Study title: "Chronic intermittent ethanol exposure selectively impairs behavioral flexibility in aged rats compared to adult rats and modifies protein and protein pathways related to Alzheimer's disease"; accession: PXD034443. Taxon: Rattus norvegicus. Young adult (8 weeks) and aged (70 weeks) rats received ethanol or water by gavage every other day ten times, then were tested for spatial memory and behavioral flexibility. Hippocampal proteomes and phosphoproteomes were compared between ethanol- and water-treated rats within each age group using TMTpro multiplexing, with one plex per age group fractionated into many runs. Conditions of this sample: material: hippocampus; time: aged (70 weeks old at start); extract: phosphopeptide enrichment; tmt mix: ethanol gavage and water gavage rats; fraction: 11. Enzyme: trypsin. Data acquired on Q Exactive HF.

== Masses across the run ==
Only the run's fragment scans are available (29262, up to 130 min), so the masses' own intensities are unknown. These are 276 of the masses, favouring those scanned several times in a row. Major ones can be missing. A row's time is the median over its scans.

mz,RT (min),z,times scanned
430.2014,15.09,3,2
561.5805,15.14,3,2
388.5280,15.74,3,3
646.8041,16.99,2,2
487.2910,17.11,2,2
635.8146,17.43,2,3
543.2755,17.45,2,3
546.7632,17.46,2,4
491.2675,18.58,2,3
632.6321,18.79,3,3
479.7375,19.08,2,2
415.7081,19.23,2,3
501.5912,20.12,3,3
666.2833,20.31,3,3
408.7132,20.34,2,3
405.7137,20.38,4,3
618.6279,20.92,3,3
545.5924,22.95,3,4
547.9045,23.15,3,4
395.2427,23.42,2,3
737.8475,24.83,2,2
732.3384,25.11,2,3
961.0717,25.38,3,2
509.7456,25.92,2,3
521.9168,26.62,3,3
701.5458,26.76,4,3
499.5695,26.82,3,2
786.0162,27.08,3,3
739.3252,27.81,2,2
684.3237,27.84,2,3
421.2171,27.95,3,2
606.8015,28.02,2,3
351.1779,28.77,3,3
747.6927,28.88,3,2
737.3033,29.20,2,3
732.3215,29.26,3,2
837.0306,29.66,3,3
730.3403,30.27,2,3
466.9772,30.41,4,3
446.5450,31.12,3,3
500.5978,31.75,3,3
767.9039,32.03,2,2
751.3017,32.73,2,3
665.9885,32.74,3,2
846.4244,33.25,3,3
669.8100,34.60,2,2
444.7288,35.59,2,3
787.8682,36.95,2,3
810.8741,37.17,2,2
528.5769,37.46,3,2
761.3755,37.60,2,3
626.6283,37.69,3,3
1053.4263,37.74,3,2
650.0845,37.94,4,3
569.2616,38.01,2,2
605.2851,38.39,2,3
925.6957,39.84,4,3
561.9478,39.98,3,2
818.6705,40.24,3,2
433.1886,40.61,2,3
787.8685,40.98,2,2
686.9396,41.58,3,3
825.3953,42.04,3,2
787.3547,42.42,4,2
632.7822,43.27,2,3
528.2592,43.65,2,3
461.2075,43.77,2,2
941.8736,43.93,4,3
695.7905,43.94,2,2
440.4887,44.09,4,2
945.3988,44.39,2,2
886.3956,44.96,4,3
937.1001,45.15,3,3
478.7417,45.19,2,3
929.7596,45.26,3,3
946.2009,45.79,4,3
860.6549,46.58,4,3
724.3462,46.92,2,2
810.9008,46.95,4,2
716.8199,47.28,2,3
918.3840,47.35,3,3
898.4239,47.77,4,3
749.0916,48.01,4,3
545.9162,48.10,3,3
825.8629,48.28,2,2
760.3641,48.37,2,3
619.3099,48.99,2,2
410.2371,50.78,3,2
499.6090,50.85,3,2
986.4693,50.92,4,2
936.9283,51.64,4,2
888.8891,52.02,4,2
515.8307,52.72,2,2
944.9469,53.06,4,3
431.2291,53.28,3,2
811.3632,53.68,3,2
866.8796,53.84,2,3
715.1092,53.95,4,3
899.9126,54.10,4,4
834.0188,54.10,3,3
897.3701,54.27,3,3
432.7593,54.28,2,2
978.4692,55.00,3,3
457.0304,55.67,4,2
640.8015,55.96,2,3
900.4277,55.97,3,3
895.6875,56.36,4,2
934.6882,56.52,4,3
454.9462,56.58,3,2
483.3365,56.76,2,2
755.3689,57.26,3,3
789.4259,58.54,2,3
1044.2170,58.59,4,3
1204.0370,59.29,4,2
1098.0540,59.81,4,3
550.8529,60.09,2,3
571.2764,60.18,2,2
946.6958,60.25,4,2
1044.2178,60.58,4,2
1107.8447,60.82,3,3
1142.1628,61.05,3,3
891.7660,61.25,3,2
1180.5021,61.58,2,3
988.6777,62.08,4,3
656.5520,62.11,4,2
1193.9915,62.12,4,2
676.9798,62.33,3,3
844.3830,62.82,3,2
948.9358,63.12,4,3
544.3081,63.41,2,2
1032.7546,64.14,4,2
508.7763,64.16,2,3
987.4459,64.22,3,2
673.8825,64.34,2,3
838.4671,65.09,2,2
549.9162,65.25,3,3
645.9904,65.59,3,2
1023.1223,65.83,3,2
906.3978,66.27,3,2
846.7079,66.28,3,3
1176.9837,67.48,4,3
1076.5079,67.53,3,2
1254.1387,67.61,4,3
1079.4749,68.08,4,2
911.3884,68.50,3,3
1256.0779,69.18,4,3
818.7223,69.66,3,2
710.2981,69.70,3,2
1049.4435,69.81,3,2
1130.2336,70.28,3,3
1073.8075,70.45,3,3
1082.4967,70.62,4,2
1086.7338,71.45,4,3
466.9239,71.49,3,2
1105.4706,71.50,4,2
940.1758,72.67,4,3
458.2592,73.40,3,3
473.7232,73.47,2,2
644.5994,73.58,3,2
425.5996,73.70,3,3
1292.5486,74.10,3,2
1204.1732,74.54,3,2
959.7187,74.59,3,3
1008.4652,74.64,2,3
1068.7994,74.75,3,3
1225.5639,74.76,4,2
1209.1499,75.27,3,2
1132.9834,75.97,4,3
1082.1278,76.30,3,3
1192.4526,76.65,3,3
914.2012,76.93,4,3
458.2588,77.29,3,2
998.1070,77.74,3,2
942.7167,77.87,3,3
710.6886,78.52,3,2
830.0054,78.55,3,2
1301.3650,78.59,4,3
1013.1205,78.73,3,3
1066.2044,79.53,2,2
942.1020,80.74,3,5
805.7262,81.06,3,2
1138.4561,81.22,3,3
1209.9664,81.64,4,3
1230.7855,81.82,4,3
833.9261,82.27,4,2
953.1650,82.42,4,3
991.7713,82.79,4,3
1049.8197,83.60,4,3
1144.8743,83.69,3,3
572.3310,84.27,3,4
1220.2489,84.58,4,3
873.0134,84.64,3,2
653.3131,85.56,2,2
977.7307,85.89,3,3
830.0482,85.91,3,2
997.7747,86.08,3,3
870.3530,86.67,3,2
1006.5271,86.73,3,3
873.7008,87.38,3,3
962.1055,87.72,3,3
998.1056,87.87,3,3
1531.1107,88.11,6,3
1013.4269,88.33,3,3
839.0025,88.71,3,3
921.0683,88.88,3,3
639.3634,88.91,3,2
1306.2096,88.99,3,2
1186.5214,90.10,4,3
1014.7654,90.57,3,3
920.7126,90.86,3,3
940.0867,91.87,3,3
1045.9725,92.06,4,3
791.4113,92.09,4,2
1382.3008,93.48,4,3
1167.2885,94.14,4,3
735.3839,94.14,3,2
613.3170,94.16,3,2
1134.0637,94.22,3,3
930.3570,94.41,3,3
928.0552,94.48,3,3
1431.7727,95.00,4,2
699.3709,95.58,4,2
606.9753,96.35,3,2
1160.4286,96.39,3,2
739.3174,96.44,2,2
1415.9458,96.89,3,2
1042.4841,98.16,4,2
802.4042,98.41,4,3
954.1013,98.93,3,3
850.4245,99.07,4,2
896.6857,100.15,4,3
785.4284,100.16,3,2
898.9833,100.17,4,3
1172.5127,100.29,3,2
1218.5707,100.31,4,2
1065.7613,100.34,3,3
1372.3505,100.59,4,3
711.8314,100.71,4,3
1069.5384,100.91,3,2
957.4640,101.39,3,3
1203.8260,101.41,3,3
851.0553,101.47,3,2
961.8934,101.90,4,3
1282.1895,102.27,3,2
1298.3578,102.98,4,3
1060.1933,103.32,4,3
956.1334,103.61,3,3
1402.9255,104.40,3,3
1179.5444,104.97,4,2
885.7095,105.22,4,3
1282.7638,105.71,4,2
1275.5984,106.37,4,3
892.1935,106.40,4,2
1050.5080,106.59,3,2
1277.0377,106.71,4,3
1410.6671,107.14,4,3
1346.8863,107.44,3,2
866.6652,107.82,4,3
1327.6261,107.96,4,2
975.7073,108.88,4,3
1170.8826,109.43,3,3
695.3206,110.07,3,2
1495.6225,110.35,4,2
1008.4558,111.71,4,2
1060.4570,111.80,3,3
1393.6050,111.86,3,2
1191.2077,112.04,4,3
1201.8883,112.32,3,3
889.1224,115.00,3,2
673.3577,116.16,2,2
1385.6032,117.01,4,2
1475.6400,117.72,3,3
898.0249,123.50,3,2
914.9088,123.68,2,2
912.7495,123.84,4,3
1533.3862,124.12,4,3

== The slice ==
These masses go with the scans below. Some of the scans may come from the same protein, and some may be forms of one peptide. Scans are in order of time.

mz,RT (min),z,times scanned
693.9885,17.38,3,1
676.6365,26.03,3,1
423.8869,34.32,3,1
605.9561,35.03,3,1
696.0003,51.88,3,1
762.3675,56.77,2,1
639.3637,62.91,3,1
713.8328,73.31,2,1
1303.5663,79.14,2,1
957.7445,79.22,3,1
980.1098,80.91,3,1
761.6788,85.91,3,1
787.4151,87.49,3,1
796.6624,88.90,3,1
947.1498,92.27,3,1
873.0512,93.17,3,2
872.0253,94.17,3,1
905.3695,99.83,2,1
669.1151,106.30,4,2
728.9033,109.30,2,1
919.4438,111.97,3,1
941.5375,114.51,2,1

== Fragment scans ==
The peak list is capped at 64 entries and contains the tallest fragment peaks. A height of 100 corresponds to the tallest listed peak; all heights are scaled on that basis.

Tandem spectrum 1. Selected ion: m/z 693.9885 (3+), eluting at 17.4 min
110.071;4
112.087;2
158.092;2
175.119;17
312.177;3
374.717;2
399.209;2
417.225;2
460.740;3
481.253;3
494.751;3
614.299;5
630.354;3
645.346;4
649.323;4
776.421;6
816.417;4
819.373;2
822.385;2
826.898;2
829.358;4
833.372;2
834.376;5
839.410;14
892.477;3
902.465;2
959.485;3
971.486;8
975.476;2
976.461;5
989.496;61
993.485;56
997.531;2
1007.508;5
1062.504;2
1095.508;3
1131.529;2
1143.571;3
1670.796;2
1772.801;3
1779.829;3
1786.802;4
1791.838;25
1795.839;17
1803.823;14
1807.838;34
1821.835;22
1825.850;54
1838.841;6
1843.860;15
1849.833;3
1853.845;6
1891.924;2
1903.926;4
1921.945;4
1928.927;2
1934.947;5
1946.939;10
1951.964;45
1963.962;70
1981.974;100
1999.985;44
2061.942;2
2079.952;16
Call: [TMTpro]-GREEGSS[Phospho]PGPQSQSHR
P(correct): 99%
Close rivals: n/a
Source protein: Zinc finger (CCCH type), RNA binding motif and serine/arginine rich 1 (Zrsr2-ps1, Q5RK33)
Fragment ions: {"175.119": "y1 +R", "312.177": "y2 +H", "399.209": "y3 +S", "614.299": "y5 +SQ", "839.410": "y7 +PQ", "993.485": "y9 +PG", "776.421": "b4", "417.225": "b5^2+ +G", "460.740": "b6^2+ +S", "158.092": "y1-NH3", "822.385": "y7-NH3", "975.476": "y9-H2O", "976.461": "y9-NH3", "1062.504": "y10-H3PO4", "630.354": "b3-NH3", "816.417": "b5-NH3", "902.465": "b6-H2O", "989.496": "b7-H3PO4", "1143.571": "b9-H3PO4", "1670.796": "b14-H3PO4", "2079.952": "p", "110.071": "Imm-H", "112.087": "Imm-R-NH3"}

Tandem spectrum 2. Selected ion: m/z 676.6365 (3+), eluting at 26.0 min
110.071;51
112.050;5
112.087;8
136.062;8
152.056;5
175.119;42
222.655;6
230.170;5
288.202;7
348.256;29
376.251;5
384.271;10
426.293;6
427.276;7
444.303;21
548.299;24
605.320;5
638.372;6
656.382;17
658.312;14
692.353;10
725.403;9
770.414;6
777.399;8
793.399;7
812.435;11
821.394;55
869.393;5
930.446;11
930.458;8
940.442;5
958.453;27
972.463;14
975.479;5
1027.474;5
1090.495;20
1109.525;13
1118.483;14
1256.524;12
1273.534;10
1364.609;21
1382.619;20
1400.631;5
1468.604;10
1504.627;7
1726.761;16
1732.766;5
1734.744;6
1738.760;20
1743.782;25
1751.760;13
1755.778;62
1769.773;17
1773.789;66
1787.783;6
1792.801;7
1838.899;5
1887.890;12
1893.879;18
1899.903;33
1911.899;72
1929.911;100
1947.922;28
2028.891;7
Call: [TMTpro]-AGDGSEHC[Carbamidomethyl]SS[Phospho]PDLRR
P(correct): 95%
Close rivals: n/a
Source protein: Janus kinase and microtubule interacting protein 2 (Jakmip2, A0A0G2JT21)
Fragment ions: {"175.119": "y1 +R", "444.303": "y3 +LR", "222.655": "y3^2+", "656.382": "y5 +PD", "376.251": "b1 +[TMTpro]-A", "548.299": "b3 +GD", "605.320": "b4 +G", "692.353": "b5 +S", "821.394": "b6 +E", "958.453": "b7 +H", "1118.483": "b8 +C[Carbamidomethyl]", "426.293": "y3-H2O", "427.276": "y3-NH3", "638.372": "y5-H2O", "725.403": "y6-H3PO4", "812.435": "y7-H3PO4", "972.463": "y8-H3PO4", "1109.525": "y9-H3PO4", "1382.619": "y12-H3PO4", "940.442": "b7-H2O", "348.256": "a1", "793.399": "a6", "930.458": "a7", "1090.495": "a8", "110.071": "Imm-H", "112.087": "Imm-R-NH3"}

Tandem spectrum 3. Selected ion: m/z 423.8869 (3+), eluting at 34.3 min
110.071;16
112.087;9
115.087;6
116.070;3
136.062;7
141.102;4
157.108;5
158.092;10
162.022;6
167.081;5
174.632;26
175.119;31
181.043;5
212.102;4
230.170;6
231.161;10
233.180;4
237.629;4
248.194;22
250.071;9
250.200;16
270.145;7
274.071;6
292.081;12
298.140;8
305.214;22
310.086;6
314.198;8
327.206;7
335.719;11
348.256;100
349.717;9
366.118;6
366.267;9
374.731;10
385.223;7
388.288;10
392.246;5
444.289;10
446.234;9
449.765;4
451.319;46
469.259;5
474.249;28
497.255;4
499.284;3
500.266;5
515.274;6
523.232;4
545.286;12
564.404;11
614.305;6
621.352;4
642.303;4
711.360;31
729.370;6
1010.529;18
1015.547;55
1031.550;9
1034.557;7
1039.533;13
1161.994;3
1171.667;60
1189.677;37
Call: [TMTpro]-RPS[Phospho]APMAR
P(correct): 99%
Close rivals: n/a
Source protein: Tubulin polyglutamylase complex subunit 1 (Tpgs1, D4A463)
Fragment ions: {"175.119": "y1 +R", "474.249": "y4 +PMA", "237.629": "y4^2+", "545.286": "y5 +A", "231.161": "b1^2+ +[TMTpro]-R", "157.108": "y1-H2O", "158.092": "y1-NH3", "614.305": "y6-H3PO4", "711.360": "y7-H3PO4", "314.198": "b3-H3PO4^2+", "349.717": "b4-H3PO4^2+", "499.284": "b7-H3PO4^2+", "112.087": "Imm-R-NH3", "305.214": "whole tag"}

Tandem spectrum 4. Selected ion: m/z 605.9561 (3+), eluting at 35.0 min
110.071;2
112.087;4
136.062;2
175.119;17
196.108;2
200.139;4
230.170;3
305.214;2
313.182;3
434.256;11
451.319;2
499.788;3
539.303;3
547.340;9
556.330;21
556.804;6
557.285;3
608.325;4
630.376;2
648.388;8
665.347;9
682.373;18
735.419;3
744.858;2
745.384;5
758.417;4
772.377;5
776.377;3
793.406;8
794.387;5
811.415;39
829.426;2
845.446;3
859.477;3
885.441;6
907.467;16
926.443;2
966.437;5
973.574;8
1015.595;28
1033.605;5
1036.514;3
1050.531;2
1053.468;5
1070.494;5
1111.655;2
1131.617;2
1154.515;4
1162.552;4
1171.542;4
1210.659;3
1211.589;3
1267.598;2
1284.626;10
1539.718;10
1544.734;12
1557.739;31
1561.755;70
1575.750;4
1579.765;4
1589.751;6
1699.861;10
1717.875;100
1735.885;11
Call: [TMTpro]-ELTSGDEGS[Phospho]PQRR
P(correct): 99%
Close rivals: n/a
Source protein: Mitogen-activated protein kinase kinase kinase (Map3k9, F1LRA7)
Fragment ions: {"175.119": "y1 +R", "556.330": "y4 +PQR", "434.256": "b1 +[TMTpro]-E", "547.340": "b2 +L", "648.388": "b3 +T", "735.419": "b4 +S", "907.467": "b6 +GD", "1036.514": "b7 +E", "539.303": "y4-NH3", "313.182": "y5-H3PO4^2+", "682.373": "y6-H3PO4", "811.415": "y7-H3PO4", "926.443": "y8-H3PO4", "1070.494": "y10-H3PO4", "1171.542": "y11-H3PO4", "1284.626": "y12-H3PO4", "630.376": "b3-H2O", "1162.552": "b9-H3PO4", "112.087": "Imm-R-NH3", "305.214": "whole tag"}

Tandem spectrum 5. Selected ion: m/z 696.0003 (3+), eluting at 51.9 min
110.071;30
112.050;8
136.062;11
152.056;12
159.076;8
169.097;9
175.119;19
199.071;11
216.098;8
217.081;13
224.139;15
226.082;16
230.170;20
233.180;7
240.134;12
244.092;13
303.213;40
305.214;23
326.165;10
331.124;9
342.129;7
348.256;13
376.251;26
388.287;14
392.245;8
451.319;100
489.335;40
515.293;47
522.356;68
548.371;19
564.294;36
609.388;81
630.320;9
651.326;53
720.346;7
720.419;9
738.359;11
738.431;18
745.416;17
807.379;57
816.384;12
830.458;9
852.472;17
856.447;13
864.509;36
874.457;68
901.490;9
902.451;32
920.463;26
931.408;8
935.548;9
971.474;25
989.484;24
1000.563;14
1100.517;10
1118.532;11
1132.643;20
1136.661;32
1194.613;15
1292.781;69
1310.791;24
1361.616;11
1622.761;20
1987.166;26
Call: [TMTpro]-GSDSSS[Phospho]LSENESAK[TMTpro]
P(correct): 85%
Close rivals: [TMTpro]-GSDSSSLS[Phospho]ENESAK[TMTpro], 10%
Source protein: DENN domain containing 4A (Dennd4a, D4A518)
Fragment ions (first sequence): {"451.319": "y1 +K[TMTpro]", "522.356": "y2 +A", "609.388": "y3 +S", "738.431": "y4 +E", "852.472": "y5 +N", "564.294": "b3 +[TMTpro]-GSD", "651.326": "b4 +S", "738.359": "b5 +S", "720.419": "y4-H2O", "720.346": "b5-H2O", "807.379": "b6-H3PO4", "920.463": "b7-H3PO4", "331.124": "internal SEN", "305.214": "whole tag"}

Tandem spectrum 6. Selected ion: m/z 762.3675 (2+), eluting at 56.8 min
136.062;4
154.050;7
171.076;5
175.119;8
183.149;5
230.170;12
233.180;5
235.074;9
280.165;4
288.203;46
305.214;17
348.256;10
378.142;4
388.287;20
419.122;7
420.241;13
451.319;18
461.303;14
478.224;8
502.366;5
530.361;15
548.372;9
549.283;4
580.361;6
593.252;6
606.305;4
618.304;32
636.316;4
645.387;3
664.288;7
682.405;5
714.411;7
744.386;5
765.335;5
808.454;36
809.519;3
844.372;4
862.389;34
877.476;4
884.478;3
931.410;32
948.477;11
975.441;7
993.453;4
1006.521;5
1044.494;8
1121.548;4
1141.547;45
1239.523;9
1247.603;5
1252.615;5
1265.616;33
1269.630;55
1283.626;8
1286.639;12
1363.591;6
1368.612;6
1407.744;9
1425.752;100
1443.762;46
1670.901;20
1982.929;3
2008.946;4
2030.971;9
Call: [TMTpro]-DES[Phospho]PMEK[TMTpro]
P(correct): 90%
Close rivals: n/a
Source protein: Glycerol-3-phosphate acyltransferase 3 (Gpat3, Q4V8J4)
Fragment ions: {"451.319": "y1 +K[TMTpro]", "580.361": "y2 +E", "808.454": "y4 +PM", "420.241": "b1 +[TMTpro]-D", "549.283": "b2 +E", "877.476": "y5-H3PO4", "1006.521": "y6-H3PO4", "618.304": "b3-H3PO4", "305.214": "whole tag"}

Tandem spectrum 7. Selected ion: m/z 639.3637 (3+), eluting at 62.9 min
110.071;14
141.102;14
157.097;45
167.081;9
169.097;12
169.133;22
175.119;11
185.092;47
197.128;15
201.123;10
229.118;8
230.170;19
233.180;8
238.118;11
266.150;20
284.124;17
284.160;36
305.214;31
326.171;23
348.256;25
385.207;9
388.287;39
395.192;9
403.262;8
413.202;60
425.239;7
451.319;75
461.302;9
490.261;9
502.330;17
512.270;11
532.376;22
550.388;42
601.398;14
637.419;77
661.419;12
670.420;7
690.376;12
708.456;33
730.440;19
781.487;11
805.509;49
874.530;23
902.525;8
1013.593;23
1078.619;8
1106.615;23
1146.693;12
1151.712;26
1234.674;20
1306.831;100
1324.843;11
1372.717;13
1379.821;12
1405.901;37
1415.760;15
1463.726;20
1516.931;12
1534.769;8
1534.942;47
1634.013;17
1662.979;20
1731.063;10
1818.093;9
Call: unidentified

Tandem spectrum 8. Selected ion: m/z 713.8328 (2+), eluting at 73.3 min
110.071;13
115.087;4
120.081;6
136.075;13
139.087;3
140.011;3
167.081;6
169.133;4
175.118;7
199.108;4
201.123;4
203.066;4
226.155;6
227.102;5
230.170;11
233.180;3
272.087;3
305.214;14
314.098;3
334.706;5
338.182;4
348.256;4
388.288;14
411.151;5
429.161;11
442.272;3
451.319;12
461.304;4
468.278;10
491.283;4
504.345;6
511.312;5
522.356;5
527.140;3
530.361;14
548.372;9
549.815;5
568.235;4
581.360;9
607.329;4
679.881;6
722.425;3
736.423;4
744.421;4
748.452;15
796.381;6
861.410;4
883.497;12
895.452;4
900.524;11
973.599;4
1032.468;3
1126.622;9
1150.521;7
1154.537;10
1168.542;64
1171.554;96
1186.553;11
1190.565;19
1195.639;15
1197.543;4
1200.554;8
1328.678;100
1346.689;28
Call: [TMTpro]-YLYRPES[Phospho]D
P(correct): 90%
Close rivals: n/a
Source protein: Unconventional myosin-XVIIIa (Myo18a, A0A8I6A163)
Fragment ions: {"527.140": "y4", "468.278": "b1 +[TMTpro]-Y", "581.360": "b2 +L", "744.421": "b3 +Y", "900.524": "b4 +R", "1126.622": "b6 +PE", "203.066": "y2-H3PO4", "429.161": "y4-H3PO4", "861.410": "y7-H3PO4", "883.497": "b4-NH3", "1195.639": "b7-H3PO4", "136.075": "Imm-Y", "305.214": "whole tag"}

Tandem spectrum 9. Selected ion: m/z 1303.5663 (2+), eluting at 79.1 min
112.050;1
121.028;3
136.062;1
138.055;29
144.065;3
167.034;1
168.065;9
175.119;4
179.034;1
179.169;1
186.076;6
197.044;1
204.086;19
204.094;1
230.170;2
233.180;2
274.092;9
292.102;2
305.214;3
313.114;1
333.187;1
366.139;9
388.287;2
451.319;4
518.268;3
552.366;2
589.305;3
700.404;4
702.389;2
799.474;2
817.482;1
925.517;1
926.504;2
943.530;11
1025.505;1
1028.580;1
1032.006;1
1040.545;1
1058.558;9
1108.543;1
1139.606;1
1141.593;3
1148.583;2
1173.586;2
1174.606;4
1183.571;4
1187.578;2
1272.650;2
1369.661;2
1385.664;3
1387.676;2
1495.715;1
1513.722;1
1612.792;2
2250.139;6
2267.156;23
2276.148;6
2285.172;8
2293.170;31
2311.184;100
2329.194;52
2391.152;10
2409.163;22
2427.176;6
Call: [TMTpro]-S[Phospho]RTS[Phospho]VQT[Phospho]EDDQLIAGQSAR
P(correct): 55%
Close rivals: [TMTpro]-S[Phospho]RT[Phospho]SVQT[Phospho]EDDQLIAGQSAR, 25%; [TMTpro]-SRT[Phospho]S[Phospho]VQT[Phospho]EDDQLIAGQSAR, 10%
Source protein: Catenin alpha-2 (Ctnna2, A0ABK0LFY4)
Fragment ions (first sequence): {"175.119": "y1 +R", "333.187": "y3 +SA", "518.268": "y5 +GQ", "589.305": "y6 +A", "702.389": "y7 +I", "943.530": "y9 +QL", "1058.558": "y10 +D", "1173.586": "y11 +D", "925.517": "y9-H2O", "926.504": "y9-NH3", "1040.545": "y10-H2O", "1385.664": "y13-H3PO4", "1513.722": "y14-H3PO4", "1612.792": "y15-H3PO4", "1025.505": "b6-H3PO4", "305.214": "whole tag"}

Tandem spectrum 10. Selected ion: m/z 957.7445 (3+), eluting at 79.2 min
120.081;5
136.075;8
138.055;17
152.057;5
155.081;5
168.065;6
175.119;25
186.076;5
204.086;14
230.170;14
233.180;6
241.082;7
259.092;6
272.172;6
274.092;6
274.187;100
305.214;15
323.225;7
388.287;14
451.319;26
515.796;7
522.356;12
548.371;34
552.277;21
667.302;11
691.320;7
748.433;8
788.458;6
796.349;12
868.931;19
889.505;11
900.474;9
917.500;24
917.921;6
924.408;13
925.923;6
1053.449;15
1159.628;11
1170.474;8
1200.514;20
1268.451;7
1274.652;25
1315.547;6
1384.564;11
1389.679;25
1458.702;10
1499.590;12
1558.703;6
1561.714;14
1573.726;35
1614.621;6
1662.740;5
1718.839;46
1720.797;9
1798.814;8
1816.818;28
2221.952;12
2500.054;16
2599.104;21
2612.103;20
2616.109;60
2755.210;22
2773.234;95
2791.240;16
Call: [TMTpro]-RTPEELEDDS[Phospho]DFEQEDYDVR
P(correct): 99%
Close rivals: n/a
Source protein: Catenin alpha-2 (Ctnna2, A0ABK0LFY4)
Fragment ions: {"175.119": "y1 +R", "274.187": "y2 +V", "552.277": "y4 +YD", "667.302": "y5 +D", "796.349": "y6 +E", "924.408": "y7 +Q", "1053.449": "y8 +E", "1200.514": "y9 +F", "1315.547": "y10 +D", "788.458": "b4", "917.500": "b5 +E", "515.796": "b6^2+ +L", "1159.628": "b7 +E", "1274.652": "b8 +D", "1389.679": "b9 +D", "1384.564": "y11-H3PO4", "1499.590": "y12-H3PO4", "1614.621": "y13-H3PO4", "900.474": "b5-NH3", "1458.702": "b10-H3PO4", "1573.726": "b11-H3PO4", "1720.797": "b12-H3PO4", "2221.952": "b16-H3PO4", "2500.054": "b18-H3PO4", "2599.104": "b19-H3PO4", "889.505": "a5", "241.082": "internal EE-H2O", "259.092": "internal EE", "120.081": "Imm-F", "136.075": "Imm-Y", "305.214": "whole tag"}

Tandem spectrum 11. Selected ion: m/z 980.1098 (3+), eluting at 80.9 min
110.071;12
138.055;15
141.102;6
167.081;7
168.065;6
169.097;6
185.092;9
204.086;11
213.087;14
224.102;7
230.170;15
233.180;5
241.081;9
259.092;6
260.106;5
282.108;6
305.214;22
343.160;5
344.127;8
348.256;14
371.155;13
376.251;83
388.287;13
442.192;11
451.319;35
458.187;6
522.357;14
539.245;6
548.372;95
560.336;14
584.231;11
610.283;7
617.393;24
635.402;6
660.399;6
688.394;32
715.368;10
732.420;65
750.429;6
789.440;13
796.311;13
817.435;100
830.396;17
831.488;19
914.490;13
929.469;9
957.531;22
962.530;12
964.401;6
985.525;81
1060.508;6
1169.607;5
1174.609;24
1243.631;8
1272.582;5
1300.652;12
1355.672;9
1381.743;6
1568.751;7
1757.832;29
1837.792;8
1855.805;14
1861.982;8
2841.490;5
Call: [TMTpro]-APSQEPAPSGESGS[Phospho]PDMVDS[Phospho]PK[TMTpro]
P(correct): 85%
Close rivals: [TMTpro]-APSQEPAPSGES[Phospho]GSPDMVDS[Phospho]PK[TMTpro], 10%
Source protein: Unconventional myosin-XVIIIa (Myo18a, A0A8I6A163)
Fragment ions (first sequence): {"451.319": "y1 +K[TMTpro]", "548.372": "y2 +P", "715.368": "y3 +S[Phospho]", "830.396": "y4 +D", "929.469": "y5 +V", "1060.508": "y6 +M", "1272.582": "y8 +PD", "376.251": "b1 +[TMTpro]-A", "560.336": "b3 +PS", "688.394": "b4 +Q", "817.435": "b5 +E", "914.490": "b6 +P", "985.525": "b7 +A", "1169.607": "b9 +PS", "1355.672": "b11 +GE", "617.393": "y3-H3PO4", "732.420": "y4-H3PO4", "831.488": "y5-H3PO4", "962.530": "y6-H3PO4", "1174.609": "y8-H3PO4", "1855.805": "y15-H3PO4", "1568.751": "b14-H3PO4", "348.256": "a1", "660.399": "a4", "789.440": "a5", "957.531": "a7", "141.102": "internal PA-CO", "167.081": "internal PS-H2O", "169.097": "internal PA", "185.092": "internal PS", "213.087": "internal PD", "344.127": "internal PDM", "371.155": "internal PSGE", "442.192": "internal PSQE", "458.187": "internal PSGES", "539.245": "internal PSQEP", "610.283": "internal PSQEPA", "305.214": "whole tag"}

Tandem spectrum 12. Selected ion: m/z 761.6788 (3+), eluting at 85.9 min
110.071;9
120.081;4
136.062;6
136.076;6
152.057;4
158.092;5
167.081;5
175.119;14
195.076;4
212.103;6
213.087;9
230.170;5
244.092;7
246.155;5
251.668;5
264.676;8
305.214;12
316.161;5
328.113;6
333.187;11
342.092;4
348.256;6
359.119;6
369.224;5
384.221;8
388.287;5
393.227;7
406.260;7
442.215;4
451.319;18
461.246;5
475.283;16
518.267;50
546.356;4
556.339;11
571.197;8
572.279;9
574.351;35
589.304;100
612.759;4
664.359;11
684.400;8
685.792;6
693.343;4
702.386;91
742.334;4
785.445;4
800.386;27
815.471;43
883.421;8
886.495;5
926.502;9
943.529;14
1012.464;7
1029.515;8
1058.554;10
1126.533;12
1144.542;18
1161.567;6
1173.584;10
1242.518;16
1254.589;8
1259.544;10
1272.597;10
Call: [TMTpro]-TS[Phospho]VQT[Phospho]EDDQLIAGQSAR
P(correct): 98%
Close rivals: n/a
Source protein: Catenin alpha-2 (Ctnna2, A0ABK0LFY4)
Fragment ions: {"175.119": "y1 +R", "246.155": "y2 +A", "333.187": "y3 +S", "461.246": "y4 +Q", "518.267": "y5 +G", "589.304": "y6 +A", "702.386": "y7 +I", "815.471": "y8 +L", "943.529": "y9 +Q", "1058.554": "y10 +D", "1173.584": "y11 +D", "406.260": "b1 +[TMTpro]-T", "800.386": "b4 +S[Phospho]VQ", "158.092": "y1-NH3", "316.161": "y3-NH3", "572.279": "y6-NH3", "926.502": "y9-NH3", "475.283": "b2-H3PO4", "574.351": "b3-H3PO4", "883.421": "b5-H3PO4", "1012.464": "b6-H3PO4", "1242.518": "b8-H3PO4", "244.092": "internal DQ", "359.119": "internal DDQ", "305.214": "whole tag"}

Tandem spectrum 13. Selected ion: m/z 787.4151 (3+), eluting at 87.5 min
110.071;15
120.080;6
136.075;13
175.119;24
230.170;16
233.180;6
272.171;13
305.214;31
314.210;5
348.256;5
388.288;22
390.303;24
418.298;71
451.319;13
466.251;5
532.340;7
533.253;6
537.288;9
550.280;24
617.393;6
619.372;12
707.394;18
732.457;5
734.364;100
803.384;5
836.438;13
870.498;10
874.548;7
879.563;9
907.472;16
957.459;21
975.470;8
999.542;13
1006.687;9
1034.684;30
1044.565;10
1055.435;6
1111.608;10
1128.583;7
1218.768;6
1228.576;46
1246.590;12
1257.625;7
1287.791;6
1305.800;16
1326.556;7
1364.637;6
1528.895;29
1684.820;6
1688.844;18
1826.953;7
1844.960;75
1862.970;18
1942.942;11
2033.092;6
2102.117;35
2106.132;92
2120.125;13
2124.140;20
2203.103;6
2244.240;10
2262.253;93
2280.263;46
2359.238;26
Call: [TMTpro]-LPSK[TMTpro]PSSPGS[Phospho]PSPMFR
P(correct): 99%
Close rivals: n/a
Source protein: DENN domain containing 4A (Dennd4a, D4A518)
Fragment ions: {"175.119": "y1 +R", "550.280": "y4 +PMF", "734.364": "y6 +PS", "1055.435": "y9 +PGS[Phospho]", "1326.556": "y12 +PSS", "1942.942": "y15 +PSK[TMTpro]", "418.298": "b1 +[TMTpro]-L", "1034.684": "b4 +PSK[TMTpro]", "1218.768": "b6 +PS", "1305.800": "b7 +S", "533.253": "y4-NH3", "803.384": "y7-H3PO4", "957.459": "y9-H3PO4", "1228.576": "y12-H3PO4", "1844.960": "y15-H3PO4", "1287.791": "b7-H2O", "1528.895": "b10-H3PO4", "1044.565": "b15-H3PO4^2+", "390.303": "a1", "1006.687": "a4", "617.393": "internal PSK[TMTpro]", "120.080": "Imm-F", "305.214": "whole tag"}

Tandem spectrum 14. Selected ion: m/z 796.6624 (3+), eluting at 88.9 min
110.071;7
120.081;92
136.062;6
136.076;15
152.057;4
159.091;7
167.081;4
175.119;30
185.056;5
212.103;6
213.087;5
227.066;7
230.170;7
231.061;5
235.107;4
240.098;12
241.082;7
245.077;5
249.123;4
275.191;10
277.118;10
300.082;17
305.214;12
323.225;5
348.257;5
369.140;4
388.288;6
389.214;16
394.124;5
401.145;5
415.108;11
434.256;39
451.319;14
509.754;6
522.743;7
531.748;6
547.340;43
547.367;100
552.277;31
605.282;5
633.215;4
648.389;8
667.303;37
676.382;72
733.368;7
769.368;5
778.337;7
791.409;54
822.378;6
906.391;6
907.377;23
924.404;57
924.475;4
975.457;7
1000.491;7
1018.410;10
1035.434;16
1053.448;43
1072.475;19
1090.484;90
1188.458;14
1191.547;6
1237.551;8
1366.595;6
Compared with scan 10, the neutral mass is about 483.25 Da lighter. Recurring here: scan 10's y1, y4, y5, y7 and y8. Moved by the same mass: scan 10's b5 to 434.256 (b1 here), b7 to 676.382 (b3 here), b8 to 791.409 (b4 here).
Call: [TMTpro]-ELEDDS[Phospho]DFEQEDYDVR
P(correct): 99%
Close rivals: n/a
Source protein: Catenin alpha-2 (Ctnna2, A0ABK0LFY4)
Fragment ions: {"175.119": "y1 +R", "389.214": "y3 +DV", "552.277": "y4 +Y", "667.303": "y5 +D", "924.404": "y7 +QE", "1053.448": "y8 +E", "434.256": "b1 +[TMTpro]-E", "547.340": "b2 +L", "676.382": "b3 +E", "791.409": "b4 +D", "1188.458": "b7 +DS[Phospho]D", "778.337": "y6-H2O", "906.391": "y7-H2O", "907.377": "y7-NH3", "1035.434": "y8-H2O", "975.457": "b6-H3PO4", "1090.484": "b7-H3PO4", "1237.551": "b8-H3PO4", "1366.595": "b9-H3PO4", "648.389": "a3", "227.066": "internal ED-H2O", "231.061": "internal DD", "245.077": "internal ED", "249.123": "internal FE-CO", "277.118": "internal FE", "394.124": "internal DYD", "120.081": "Imm-F", "136.076": "Imm-Y", "305.214": "whole tag"}

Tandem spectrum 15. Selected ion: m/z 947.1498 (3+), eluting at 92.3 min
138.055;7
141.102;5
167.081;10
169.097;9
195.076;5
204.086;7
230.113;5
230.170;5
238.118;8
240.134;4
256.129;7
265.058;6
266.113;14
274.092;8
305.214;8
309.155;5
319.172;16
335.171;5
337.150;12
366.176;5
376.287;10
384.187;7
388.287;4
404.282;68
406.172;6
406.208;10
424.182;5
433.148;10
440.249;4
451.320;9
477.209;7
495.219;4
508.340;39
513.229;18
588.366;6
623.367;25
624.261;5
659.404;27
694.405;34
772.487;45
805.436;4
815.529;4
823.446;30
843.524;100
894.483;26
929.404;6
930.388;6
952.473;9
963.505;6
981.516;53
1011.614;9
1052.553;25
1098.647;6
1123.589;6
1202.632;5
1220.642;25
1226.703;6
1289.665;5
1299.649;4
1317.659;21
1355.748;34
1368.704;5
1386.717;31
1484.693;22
Call: [TMTpro]-VPSALAPASQEPS[Phospho]PAASAEADGK[TMTpro]
P(correct): 99%
Close rivals: n/a
Source protein: Dynamin-1-like protein (Dnm1l, O35303)
Fragment ions: {"451.320": "y1 +K[TMTpro]", "508.340": "y2 +G", "623.367": "y3 +D", "694.405": "y4 +A", "823.446": "y5 +E", "894.483": "y6 +A", "981.516": "y7 +S", "1052.553": "y8 +A", "1123.589": "y9 +A", "1220.642": "y10 +P", "1484.693": "y12 +PS[Phospho]", "404.282": "b1 +[TMTpro]-V", "588.366": "b3 +PS", "659.404": "b4 +A", "772.487": "b5 +L", "843.524": "b6 +A", "1011.614": "b8 +PA", "1098.647": "b9 +S", "1226.703": "b10 +Q", "1355.748": "b11 +E", "805.436": "y5-H2O", "963.505": "y7-H2O", "1202.632": "y10-H2O", "1289.665": "y11-H3PO4", "1386.717": "y12-H3PO4", "376.287": "a1", "815.529": "a6", "141.102": "internal AP-CO", "169.097": "internal AP", "230.113": "internal AAS", "238.118": "internal PSA-H2O", "240.134": "internal APA", "256.129": "internal PSA", "265.058": "internal PS[Phospho]", "384.187": "internal PASQ", "433.148": "internal PS[Phospho]PA", "440.249": "internal PSALA", "513.229": "internal PASQE", "305.214": "whole tag"}

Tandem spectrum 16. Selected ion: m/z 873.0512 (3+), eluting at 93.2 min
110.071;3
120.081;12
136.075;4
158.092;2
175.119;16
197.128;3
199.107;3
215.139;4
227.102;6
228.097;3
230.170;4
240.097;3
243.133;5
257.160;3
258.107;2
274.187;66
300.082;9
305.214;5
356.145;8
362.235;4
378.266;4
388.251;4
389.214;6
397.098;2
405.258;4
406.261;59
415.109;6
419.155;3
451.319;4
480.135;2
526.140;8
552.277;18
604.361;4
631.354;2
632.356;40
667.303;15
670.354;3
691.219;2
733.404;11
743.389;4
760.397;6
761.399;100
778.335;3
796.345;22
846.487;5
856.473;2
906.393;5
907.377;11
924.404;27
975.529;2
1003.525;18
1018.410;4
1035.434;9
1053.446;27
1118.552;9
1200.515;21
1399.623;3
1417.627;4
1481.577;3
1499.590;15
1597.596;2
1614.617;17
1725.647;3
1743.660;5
Against scan 14, this peptide measures about 229.17 Da heavier. Shared peaks include that scan's y1, y3, y4, y5, y7 and y8. Shifted by that mass: that scan's b7 to 1417.627 (b10 here).
Call: [TMTpro]-TPEELEDDS[Dehydrated]DFEQEDYDVR
P(correct): 75%
Close rivals: [TMTpro]-TPEELEDD[Dehydrated]SDFEQEDYDVR, 5%; [TMTpro]-TPEELEDDSD[Dehydrated]FEQEDYDVR, 5%
Source protein: Catenin alpha-2 (Ctnna2, A0ABK0LFY4)
Fragment ions (first sequence): {"175.119": "y1 +R", "274.187": "y2 +V", "389.214": "y3 +D", "552.277": "y4 +Y", "667.303": "y5 +D", "796.345": "y6 +E", "924.404": "y7 +Q", "1053.446": "y8 +E", "1200.515": "y9 +F", "1499.590": "y12 +DS[Dehydrated]D", "1614.617": "y13 +D", "1743.660": "y14 +E", "406.261": "b1 +[TMTpro]-T", "632.356": "b3 +PE", "761.399": "b4 +E", "1003.525": "b6 +LE", "1118.552": "b7 +D", "1417.627": "b10 +DS[Dehydrated]D", "158.092": "y1-NH3", "257.160": "y2-NH3", "778.335": "y6-H2O", "906.393": "y7-H2O", "907.377": "y7-NH3", "1035.434": "y8-H2O", "1481.577": "y12-H2O", "1597.596": "y13-NH3", "1725.647": "y14-H2O", "743.389": "b4-H2O", "856.473": "b5-H2O", "1399.623": "b10-H2O", "378.266": "a1", "604.361": "a3", "733.404": "a4", "975.529": "a6", "199.107": "internal PE-CO", "215.139": "internal EL-CO", "227.102": "internal PE", "240.097": "internal EQ-H2O", "243.133": "internal EL", "258.107": "internal EQ", "300.082": "internal DDS[Dehydrated]", "356.145": "internal PEE", "415.109": "internal DDS[Dehydrated]D", "120.081": "Imm-F", "136.075": "Imm-Y", "305.214": "whole tag"}

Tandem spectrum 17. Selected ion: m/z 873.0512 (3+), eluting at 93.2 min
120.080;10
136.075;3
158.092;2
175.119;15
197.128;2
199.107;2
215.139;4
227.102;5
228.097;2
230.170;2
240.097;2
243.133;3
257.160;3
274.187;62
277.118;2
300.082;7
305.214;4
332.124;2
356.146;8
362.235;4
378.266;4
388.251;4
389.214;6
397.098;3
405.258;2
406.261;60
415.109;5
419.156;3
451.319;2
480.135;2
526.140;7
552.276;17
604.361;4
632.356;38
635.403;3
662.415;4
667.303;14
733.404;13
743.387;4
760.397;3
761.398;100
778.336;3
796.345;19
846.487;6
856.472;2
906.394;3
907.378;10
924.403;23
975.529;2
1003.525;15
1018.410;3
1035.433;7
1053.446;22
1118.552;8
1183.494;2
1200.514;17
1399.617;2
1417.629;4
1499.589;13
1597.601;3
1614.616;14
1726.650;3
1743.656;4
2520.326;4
Relative to scan 14, the neutral mass is about 229.17 Da heavier. Recurring here: that scan's y1, y3, y4, y5, y7 and y8. Shifted by that mass: scan 14's b7 to 1417.629 (b10 here).
Call: [TMTpro]-TPEELEDDS[Dehydrated]DFEQEDYDVR
P(correct): 75%
Close rivals: [TMTpro]-TPEELEDD[Dehydrated]SDFEQEDYDVR, 5%; [TMTpro]-TPEELEDDSD[Dehydrated]FEQEDYDVR, 5%
Source protein: Catenin alpha-2 (Ctnna2, A0ABK0LFY4)
Fragment ions (first sequence): {"175.119": "y1 +R", "274.187": "y2 +V", "389.214": "y3 +D", "552.276": "y4 +Y", "667.303": "y5 +D", "796.345": "y6 +E", "924.403": "y7 +Q", "1053.446": "y8 +E", "1200.514": "y9 +F", "1499.589": "y12 +DS[Dehydrated]D", "1614.616": "y13 +D", "1743.656": "y14 +E", "406.261": "b1 +[TMTpro]-T", "632.356": "b3 +PE", "761.398": "b4 +E", "1003.525": "b6 +LE", "1118.552": "b7 +D", "1417.629": "b10 +DS[Dehydrated]D", "158.092": "y1-NH3", "257.160": "y2-NH3", "778.336": "y6-H2O", "906.394": "y7-H2O", "907.378": "y7-NH3", "1035.433": "y8-H2O", "1183.494": "y9-NH3", "1597.601": "y13-NH3", "743.387": "b4-H2O", "856.472": "b5-H2O", "1399.617": "b10-H2O", "378.266": "a1", "604.361": "a3", "733.404": "a4", "975.529": "a6", "199.107": "internal PE-CO", "215.139": "internal EL-CO", "227.102": "internal PE", "243.133": "internal EL", "277.118": "internal FE", "300.082": "internal DDS[Dehydrated]", "332.124": "internal S[Dehydrated]DF", "356.146": "internal PEE", "415.109": "internal DDS[Dehydrated]D", "120.080": "Imm-F", "136.075": "Imm-Y", "305.214": "whole tag"}

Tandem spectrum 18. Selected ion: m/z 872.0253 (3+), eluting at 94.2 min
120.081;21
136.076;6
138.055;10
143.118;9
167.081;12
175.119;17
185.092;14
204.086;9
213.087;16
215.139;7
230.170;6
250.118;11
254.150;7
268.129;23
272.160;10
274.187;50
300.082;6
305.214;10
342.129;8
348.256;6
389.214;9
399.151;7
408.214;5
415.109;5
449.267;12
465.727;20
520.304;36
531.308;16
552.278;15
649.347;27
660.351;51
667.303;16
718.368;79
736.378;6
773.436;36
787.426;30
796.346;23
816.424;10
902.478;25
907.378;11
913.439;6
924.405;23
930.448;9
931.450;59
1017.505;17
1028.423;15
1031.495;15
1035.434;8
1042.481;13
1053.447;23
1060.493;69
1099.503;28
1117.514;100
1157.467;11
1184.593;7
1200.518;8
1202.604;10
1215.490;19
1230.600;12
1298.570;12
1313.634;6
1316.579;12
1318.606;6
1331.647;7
Relative to scan 14, the neutral mass is about 226.09 Da heavier. The peaks in common include scan 14's y1, y3, y4, y5, y7 and y8. Shifted by that mass: that scan's b1 to 660.351 (b3 here), b2 to 773.436 (b4 here), b3 to 902.478 (b5 here), b4 to 1017.505 (b6 here).
Call: [TMTpro]-PEELEDDS[Phospho]DFEQEDYDVR
P(correct): 99%
Close rivals: n/a
Source protein: Catenin alpha-2 (Ctnna2, A0ABK0LFY4)
Fragment ions: {"175.119": "y1 +R", "274.187": "y2 +V", "389.214": "y3 +D", "552.278": "y4 +Y", "667.303": "y5 +D", "796.346": "y6 +E", "924.405": "y7 +Q", "1053.447": "y8 +E", "1200.518": "y9 +F", "531.308": "b2 +[TMTpro]-PE", "660.351": "b3 +E", "773.436": "b4 +L", "902.478": "b5 +E", "1017.505": "b6 +D", "268.129": "y4-NH3^2+", "907.378": "y7-NH3", "1035.434": "y8-H2O", "1316.579": "b9-H3PO4", "120.081": "Imm-F", "136.076": "Imm-Y", "305.214": "whole tag"}

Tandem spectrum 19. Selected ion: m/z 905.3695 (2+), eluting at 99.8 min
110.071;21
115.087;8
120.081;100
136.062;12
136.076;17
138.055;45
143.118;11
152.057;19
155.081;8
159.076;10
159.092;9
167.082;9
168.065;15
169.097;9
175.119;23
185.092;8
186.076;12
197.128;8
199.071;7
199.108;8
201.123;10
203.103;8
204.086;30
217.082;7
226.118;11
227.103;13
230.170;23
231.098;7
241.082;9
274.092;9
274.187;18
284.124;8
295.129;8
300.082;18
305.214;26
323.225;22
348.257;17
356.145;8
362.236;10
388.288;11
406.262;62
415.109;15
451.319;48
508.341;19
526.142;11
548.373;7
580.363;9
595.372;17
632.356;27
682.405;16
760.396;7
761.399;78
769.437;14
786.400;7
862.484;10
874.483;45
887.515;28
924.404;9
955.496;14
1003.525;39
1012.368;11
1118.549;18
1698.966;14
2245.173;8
Call: [TMTpro]-TPEELEDDS[Phospho]DFE
P(correct): 99%
Close rivals: n/a
Source protein: Catenin alpha-2 (Ctnna2, A0ABK0LFY4)
Fragment ions: {"295.129": "y2 +FE", "406.262": "b1 +[TMTpro]-T", "632.356": "b3 +PE", "761.399": "b4 +E", "874.483": "b5 +L", "1003.525": "b6 +E", "1118.549": "b7 +D", "356.145": "internal PEE", "120.081": "Imm-F", "305.214": "whole tag"}

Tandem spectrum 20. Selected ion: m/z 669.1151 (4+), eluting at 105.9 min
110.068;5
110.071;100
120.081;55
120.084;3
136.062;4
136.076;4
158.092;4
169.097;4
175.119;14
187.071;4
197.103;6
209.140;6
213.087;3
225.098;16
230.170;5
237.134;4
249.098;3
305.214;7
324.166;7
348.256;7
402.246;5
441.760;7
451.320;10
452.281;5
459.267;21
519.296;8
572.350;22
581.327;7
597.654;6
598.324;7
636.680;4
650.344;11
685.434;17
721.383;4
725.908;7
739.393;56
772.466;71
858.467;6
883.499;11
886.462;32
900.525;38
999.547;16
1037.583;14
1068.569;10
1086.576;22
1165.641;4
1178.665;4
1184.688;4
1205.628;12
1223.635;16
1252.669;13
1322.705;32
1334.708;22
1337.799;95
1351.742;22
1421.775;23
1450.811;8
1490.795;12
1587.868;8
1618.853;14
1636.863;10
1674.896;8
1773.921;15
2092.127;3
Call: [TMTpro]-FESAFLSHVVSQHQSLLGNIR
P(correct): 99%
Close rivals: n/a
Source protein: ATP synthase F(1) complex subunit alpha, mitochondrial (Atp5f1a, P15999)
Fragment ions: {"175.119": "y1 +R", "402.246": "y3 +NI", "459.267": "y4 +G", "572.350": "y5 +L", "685.434": "y6 +L", "772.466": "y7 +S", "900.525": "y8 +Q", "1037.583": "y9 +H", "519.296": "y9^2+", "1165.641": "y10 +Q", "1252.669": "y11 +S", "1351.742": "y12 +V", "1450.811": "y13 +V", "725.908": "y13^2+", "1587.868": "y14 +H", "1674.896": "y15 +S", "452.281": "b1 +[TMTpro]-F", "581.327": "b2 +E", "739.393": "b4 +SA", "886.462": "b5 +F", "999.547": "b6 +L", "1086.576": "b7 +S", "1223.635": "b8 +H", "1322.705": "b9 +V", "1421.775": "b10 +V", "1636.863": "b12 +SQ", "1773.921": "b13 +H", "158.092": "y1-NH3", "883.499": "y8-NH3", "441.760": "y8-H2O^2+", "1334.708": "y12-NH3", "650.344": "b3-H2O", "721.383": "b4-H2O", "1068.569": "b7-H2O", "1205.628": "b8-H2O", "1490.795": "b11-H2O", "1618.853": "b12-H2O", "858.467": "a5", "197.103": "internal SH-CO", "209.140": "internal HV-CO", "225.098": "internal SH", "237.134": "internal HV", "324.166": "internal SHV", "110.071": "Imm-H", "120.081": "Imm-F", "305.214": "whole tag"}

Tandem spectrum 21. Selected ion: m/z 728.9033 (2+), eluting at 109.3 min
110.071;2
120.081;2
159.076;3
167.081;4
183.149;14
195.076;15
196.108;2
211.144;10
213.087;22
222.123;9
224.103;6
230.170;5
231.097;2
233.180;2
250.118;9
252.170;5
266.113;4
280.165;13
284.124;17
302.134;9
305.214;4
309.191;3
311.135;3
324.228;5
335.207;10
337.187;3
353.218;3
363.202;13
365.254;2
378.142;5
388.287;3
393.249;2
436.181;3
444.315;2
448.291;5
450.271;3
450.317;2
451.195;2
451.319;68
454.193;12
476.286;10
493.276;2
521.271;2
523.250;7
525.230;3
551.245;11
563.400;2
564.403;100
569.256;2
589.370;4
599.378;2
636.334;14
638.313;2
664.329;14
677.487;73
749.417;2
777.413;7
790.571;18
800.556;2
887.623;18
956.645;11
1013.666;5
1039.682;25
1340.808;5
Call: [Acetyl]-TSATS[Phospho]PIILK[TMTpro]
P(correct): 95%
Close rivals: n/a
Source protein: Catenin alpha-2 (Ctnna2, A0ABK0LFY4)
Fragment ions: {"451.319": "y1 +K[TMTpro]", "564.403": "y2 +L", "677.487": "y3 +I", "790.571": "y4 +I", "887.623": "y5 +P", "444.315": "y5^2+", "231.097": "b2 +[Acetyl]-TS", "302.134": "b3 +A", "956.645": "y6-H3PO4", "213.087": "b2-H2O", "284.124": "b3-H2O", "569.256": "b6-H3PO4", "159.076": "internal SA", "183.149": "internal PI-CO", "211.144": "internal PI", "324.228": "internal PII", "378.142": "internal S[Phospho]PI", "305.214": "whole tag"}

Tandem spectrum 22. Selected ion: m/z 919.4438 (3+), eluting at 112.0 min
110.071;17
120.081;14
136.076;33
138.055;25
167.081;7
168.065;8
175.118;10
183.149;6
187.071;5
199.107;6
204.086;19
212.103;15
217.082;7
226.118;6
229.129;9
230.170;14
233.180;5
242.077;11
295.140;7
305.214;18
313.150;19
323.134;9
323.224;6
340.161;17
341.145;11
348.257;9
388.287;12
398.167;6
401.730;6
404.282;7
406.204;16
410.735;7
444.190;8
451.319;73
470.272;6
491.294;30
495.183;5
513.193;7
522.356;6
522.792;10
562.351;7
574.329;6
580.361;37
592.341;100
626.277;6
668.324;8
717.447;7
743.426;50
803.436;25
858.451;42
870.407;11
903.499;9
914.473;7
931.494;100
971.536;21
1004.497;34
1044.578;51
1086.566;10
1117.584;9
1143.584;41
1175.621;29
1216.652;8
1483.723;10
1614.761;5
Call: [TMTpro]-WTPNQLMN[Deamidated]GS[Phospho]VGDLDYEK[TMTpro]
P(correct): 90%
Close rivals: n/a
Source protein: Small G protein signaling modulator 1 (Sgsm1, A0A8I6A6E1)
Fragment ions: {"451.319": "y1 +K[TMTpro]", "580.361": "y2 +E", "743.426": "y3 +Y", "858.451": "y4 +D", "971.536": "y5 +L", "1086.566": "y6 +D", "1143.584": "y7 +G", "491.294": "b1 +[TMTpro]-W", "592.341": "b2 +T", "803.436": "b4 +PN", "931.494": "b5 +Q", "1044.578": "b6 +L", "1175.621": "b7 +M", "562.351": "y2-H2O", "1483.723": "y11-H3PO4", "1614.761": "y12-H3PO4", "574.329": "b2-H2O", "914.473": "b5-NH3", "903.499": "a5", "199.107": "internal TP", "212.103": "internal PN", "295.140": "internal TPN-H2O", "313.150": "internal TPN", "340.161": "internal PNQ", "136.076": "Imm-Y", "305.214": "whole tag"}

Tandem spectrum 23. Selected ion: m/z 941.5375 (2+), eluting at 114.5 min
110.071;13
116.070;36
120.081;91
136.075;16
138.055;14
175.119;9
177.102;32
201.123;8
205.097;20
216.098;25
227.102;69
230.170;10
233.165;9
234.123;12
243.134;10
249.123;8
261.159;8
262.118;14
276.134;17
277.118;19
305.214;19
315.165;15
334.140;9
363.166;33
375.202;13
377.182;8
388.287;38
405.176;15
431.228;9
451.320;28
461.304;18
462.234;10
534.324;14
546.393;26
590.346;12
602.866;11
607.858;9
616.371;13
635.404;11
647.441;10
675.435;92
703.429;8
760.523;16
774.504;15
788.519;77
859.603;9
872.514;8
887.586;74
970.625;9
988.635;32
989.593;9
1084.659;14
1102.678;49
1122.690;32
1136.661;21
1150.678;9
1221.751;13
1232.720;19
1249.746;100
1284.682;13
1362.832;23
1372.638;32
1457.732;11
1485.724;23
Call: LK[TMTpro]EIVTNFLAGFEP
P(correct): 99%
Close rivals: n/a
Source protein: ATP synthase F(1) complex subunit alpha, mitochondrial (Atp5f1a, P15999)
Fragment ions: {"116.070": "y1 +P", "546.393": "b2 +LK[TMTpro]", "675.435": "b3 +E", "788.519": "b4 +I", "887.586": "b5 +V", "988.635": "b6 +T", "1102.678": "b7 +N", "1249.746": "b8 +F", "1362.832": "b9 +L", "227.102": "y2-H2O", "970.625": "b6-H2O", "1084.659": "b7-H2O", "1232.720": "b8-NH3", "616.371": "b8-H2O^2+", "647.441": "a3", "760.523": "a4", "1221.751": "a8", "177.102": "internal GF-CO", "201.123": "internal VT", "205.097": "internal GF", "216.098": "internal TN", "233.165": "internal FL-CO", "234.123": "internal NF-CO", "243.134": "internal EI", "249.123": "internal FE-CO", "261.159": "internal FL", "262.118": "internal NF", "276.134": "internal AGF", "277.118": "internal FE", "315.165": "internal VTN", "334.140": "internal GFE", "363.166": "internal TNF", "375.202": "internal NFL", "405.176": "internal AGFE", "462.234": "internal VTNF", "774.504": "internal K[TMTpro]EIV", "120.081": "Imm-F", "305.214": "whole tag"}

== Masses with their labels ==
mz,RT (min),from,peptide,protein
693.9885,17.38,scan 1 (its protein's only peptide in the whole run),[TMTpro]-GREEGSS[Phospho]PGPQSQSHR,Zrsr2-ps1 (rests on one peptide)
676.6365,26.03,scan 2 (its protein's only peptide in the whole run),[TMTpro]-AGDGSEHC[Carbamidomethyl]SS[Phospho]PDLRR,Jakmip2 (rests on one peptide)
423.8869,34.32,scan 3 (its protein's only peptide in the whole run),[TMTpro]-RPS[Phospho]APMAR,Tpgs1 (rests on one peptide)
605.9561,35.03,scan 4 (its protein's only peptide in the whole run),[TMTpro]-ELTSGDEGS[Phospho]PQRR,Map3k9 (rests on one peptide)
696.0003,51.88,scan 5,[TMTpro]-GSDSSS[Phospho]LSENESAK[TMTpro] (site uncertain),Dennd4a
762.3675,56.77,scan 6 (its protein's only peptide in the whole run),[TMTpro]-DES[Phospho]PMEK[TMTpro],Gpat3 (rests on one peptide)
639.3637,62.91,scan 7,not assigned,-
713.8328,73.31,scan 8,[TMTpro]-YLYRPES[Phospho]D,Myo18a
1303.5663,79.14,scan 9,[TMTpro]-S[Phospho]RTS[Phospho]VQT[Phospho]EDDQLIAGQSAR (site uncertain),Ctnna2
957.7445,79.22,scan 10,[TMTpro]-RTPEELEDDS[Phospho]DFEQEDYDVR,Ctnna2
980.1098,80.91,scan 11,[TMTpro]-APSQEPAPSGESGS[Phospho]PDMVDS[Phospho]PK[TMTpro] (site uncertain),Myo18a
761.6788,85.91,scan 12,[TMTpro]-TS[Phospho]VQT[Phospho]EDDQLIAGQSAR,Ctnna2
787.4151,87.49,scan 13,[TMTpro]-LPSK[TMTpro]PSSPGS[Phospho]PSPMFR,Dennd4a
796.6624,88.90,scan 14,[TMTpro]-ELEDDS[Phospho]DFEQEDYDVR,Ctnna2
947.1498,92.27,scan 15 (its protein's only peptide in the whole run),[TMTpro]-VPSALAPASQEPS[Phospho]PAASAEADGK[TMTpro],Dnm1l (rests on one peptide)
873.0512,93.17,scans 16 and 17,[TMTpro]-TPEELEDDS[Dehydrated]DFEQEDYDVR (site uncertain),Ctnna2
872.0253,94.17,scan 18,[TMTpro]-PEELEDDS[Phospho]DFEQEDYDVR,Ctnna2
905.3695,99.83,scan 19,[TMTpro]-TPEELEDDS[Phospho]DFE,Ctnna2
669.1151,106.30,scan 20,[TMTpro]-FESAFLSHVVSQHQSLLGNIR,Atp5f1a
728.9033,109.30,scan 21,[Acetyl]-TSATS[Phospho]PIILK[TMTpro],Ctnna2
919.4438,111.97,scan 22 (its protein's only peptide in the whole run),[TMTpro]-WTPNQLMN[Deamidated]GS[Phospho]VGDLDYEK[TMTpro],Sgsm1 (rests on one peptide)
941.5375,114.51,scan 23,LK[TMTpro]EIVTNFLAGFEP,Atp5f1a

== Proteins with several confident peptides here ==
- Scans 5 and 13: 2 peptides of DENN domain containing 4A (Dennd4a, D4A518). These scans cover residues 723-738 and 935-948 of its 1873 residues.
- Scans 8 and 11: 2 peptides of Unconventional myosin-XVIIIa (Myo18a, A0A8I6A163). These scans cover residues 263-284 and 2453-2460 of its 2460 residues.
- Scans 9, 10, 12, 14, 16, 17, 18, 19 and 21: 8 peptides of Catenin alpha-2 (Ctnna2, A0ABK0LFY4). These scans cover residues 15-24 and 644-682 of its 966 residues.
- Scans 20 and 23: 2 peptides of ATP synthase F(1) complex subunit alpha, mitochondrial (Atp5f1a, P15999). These scans cover residues 507-527 and 540-553 of its 553 residues.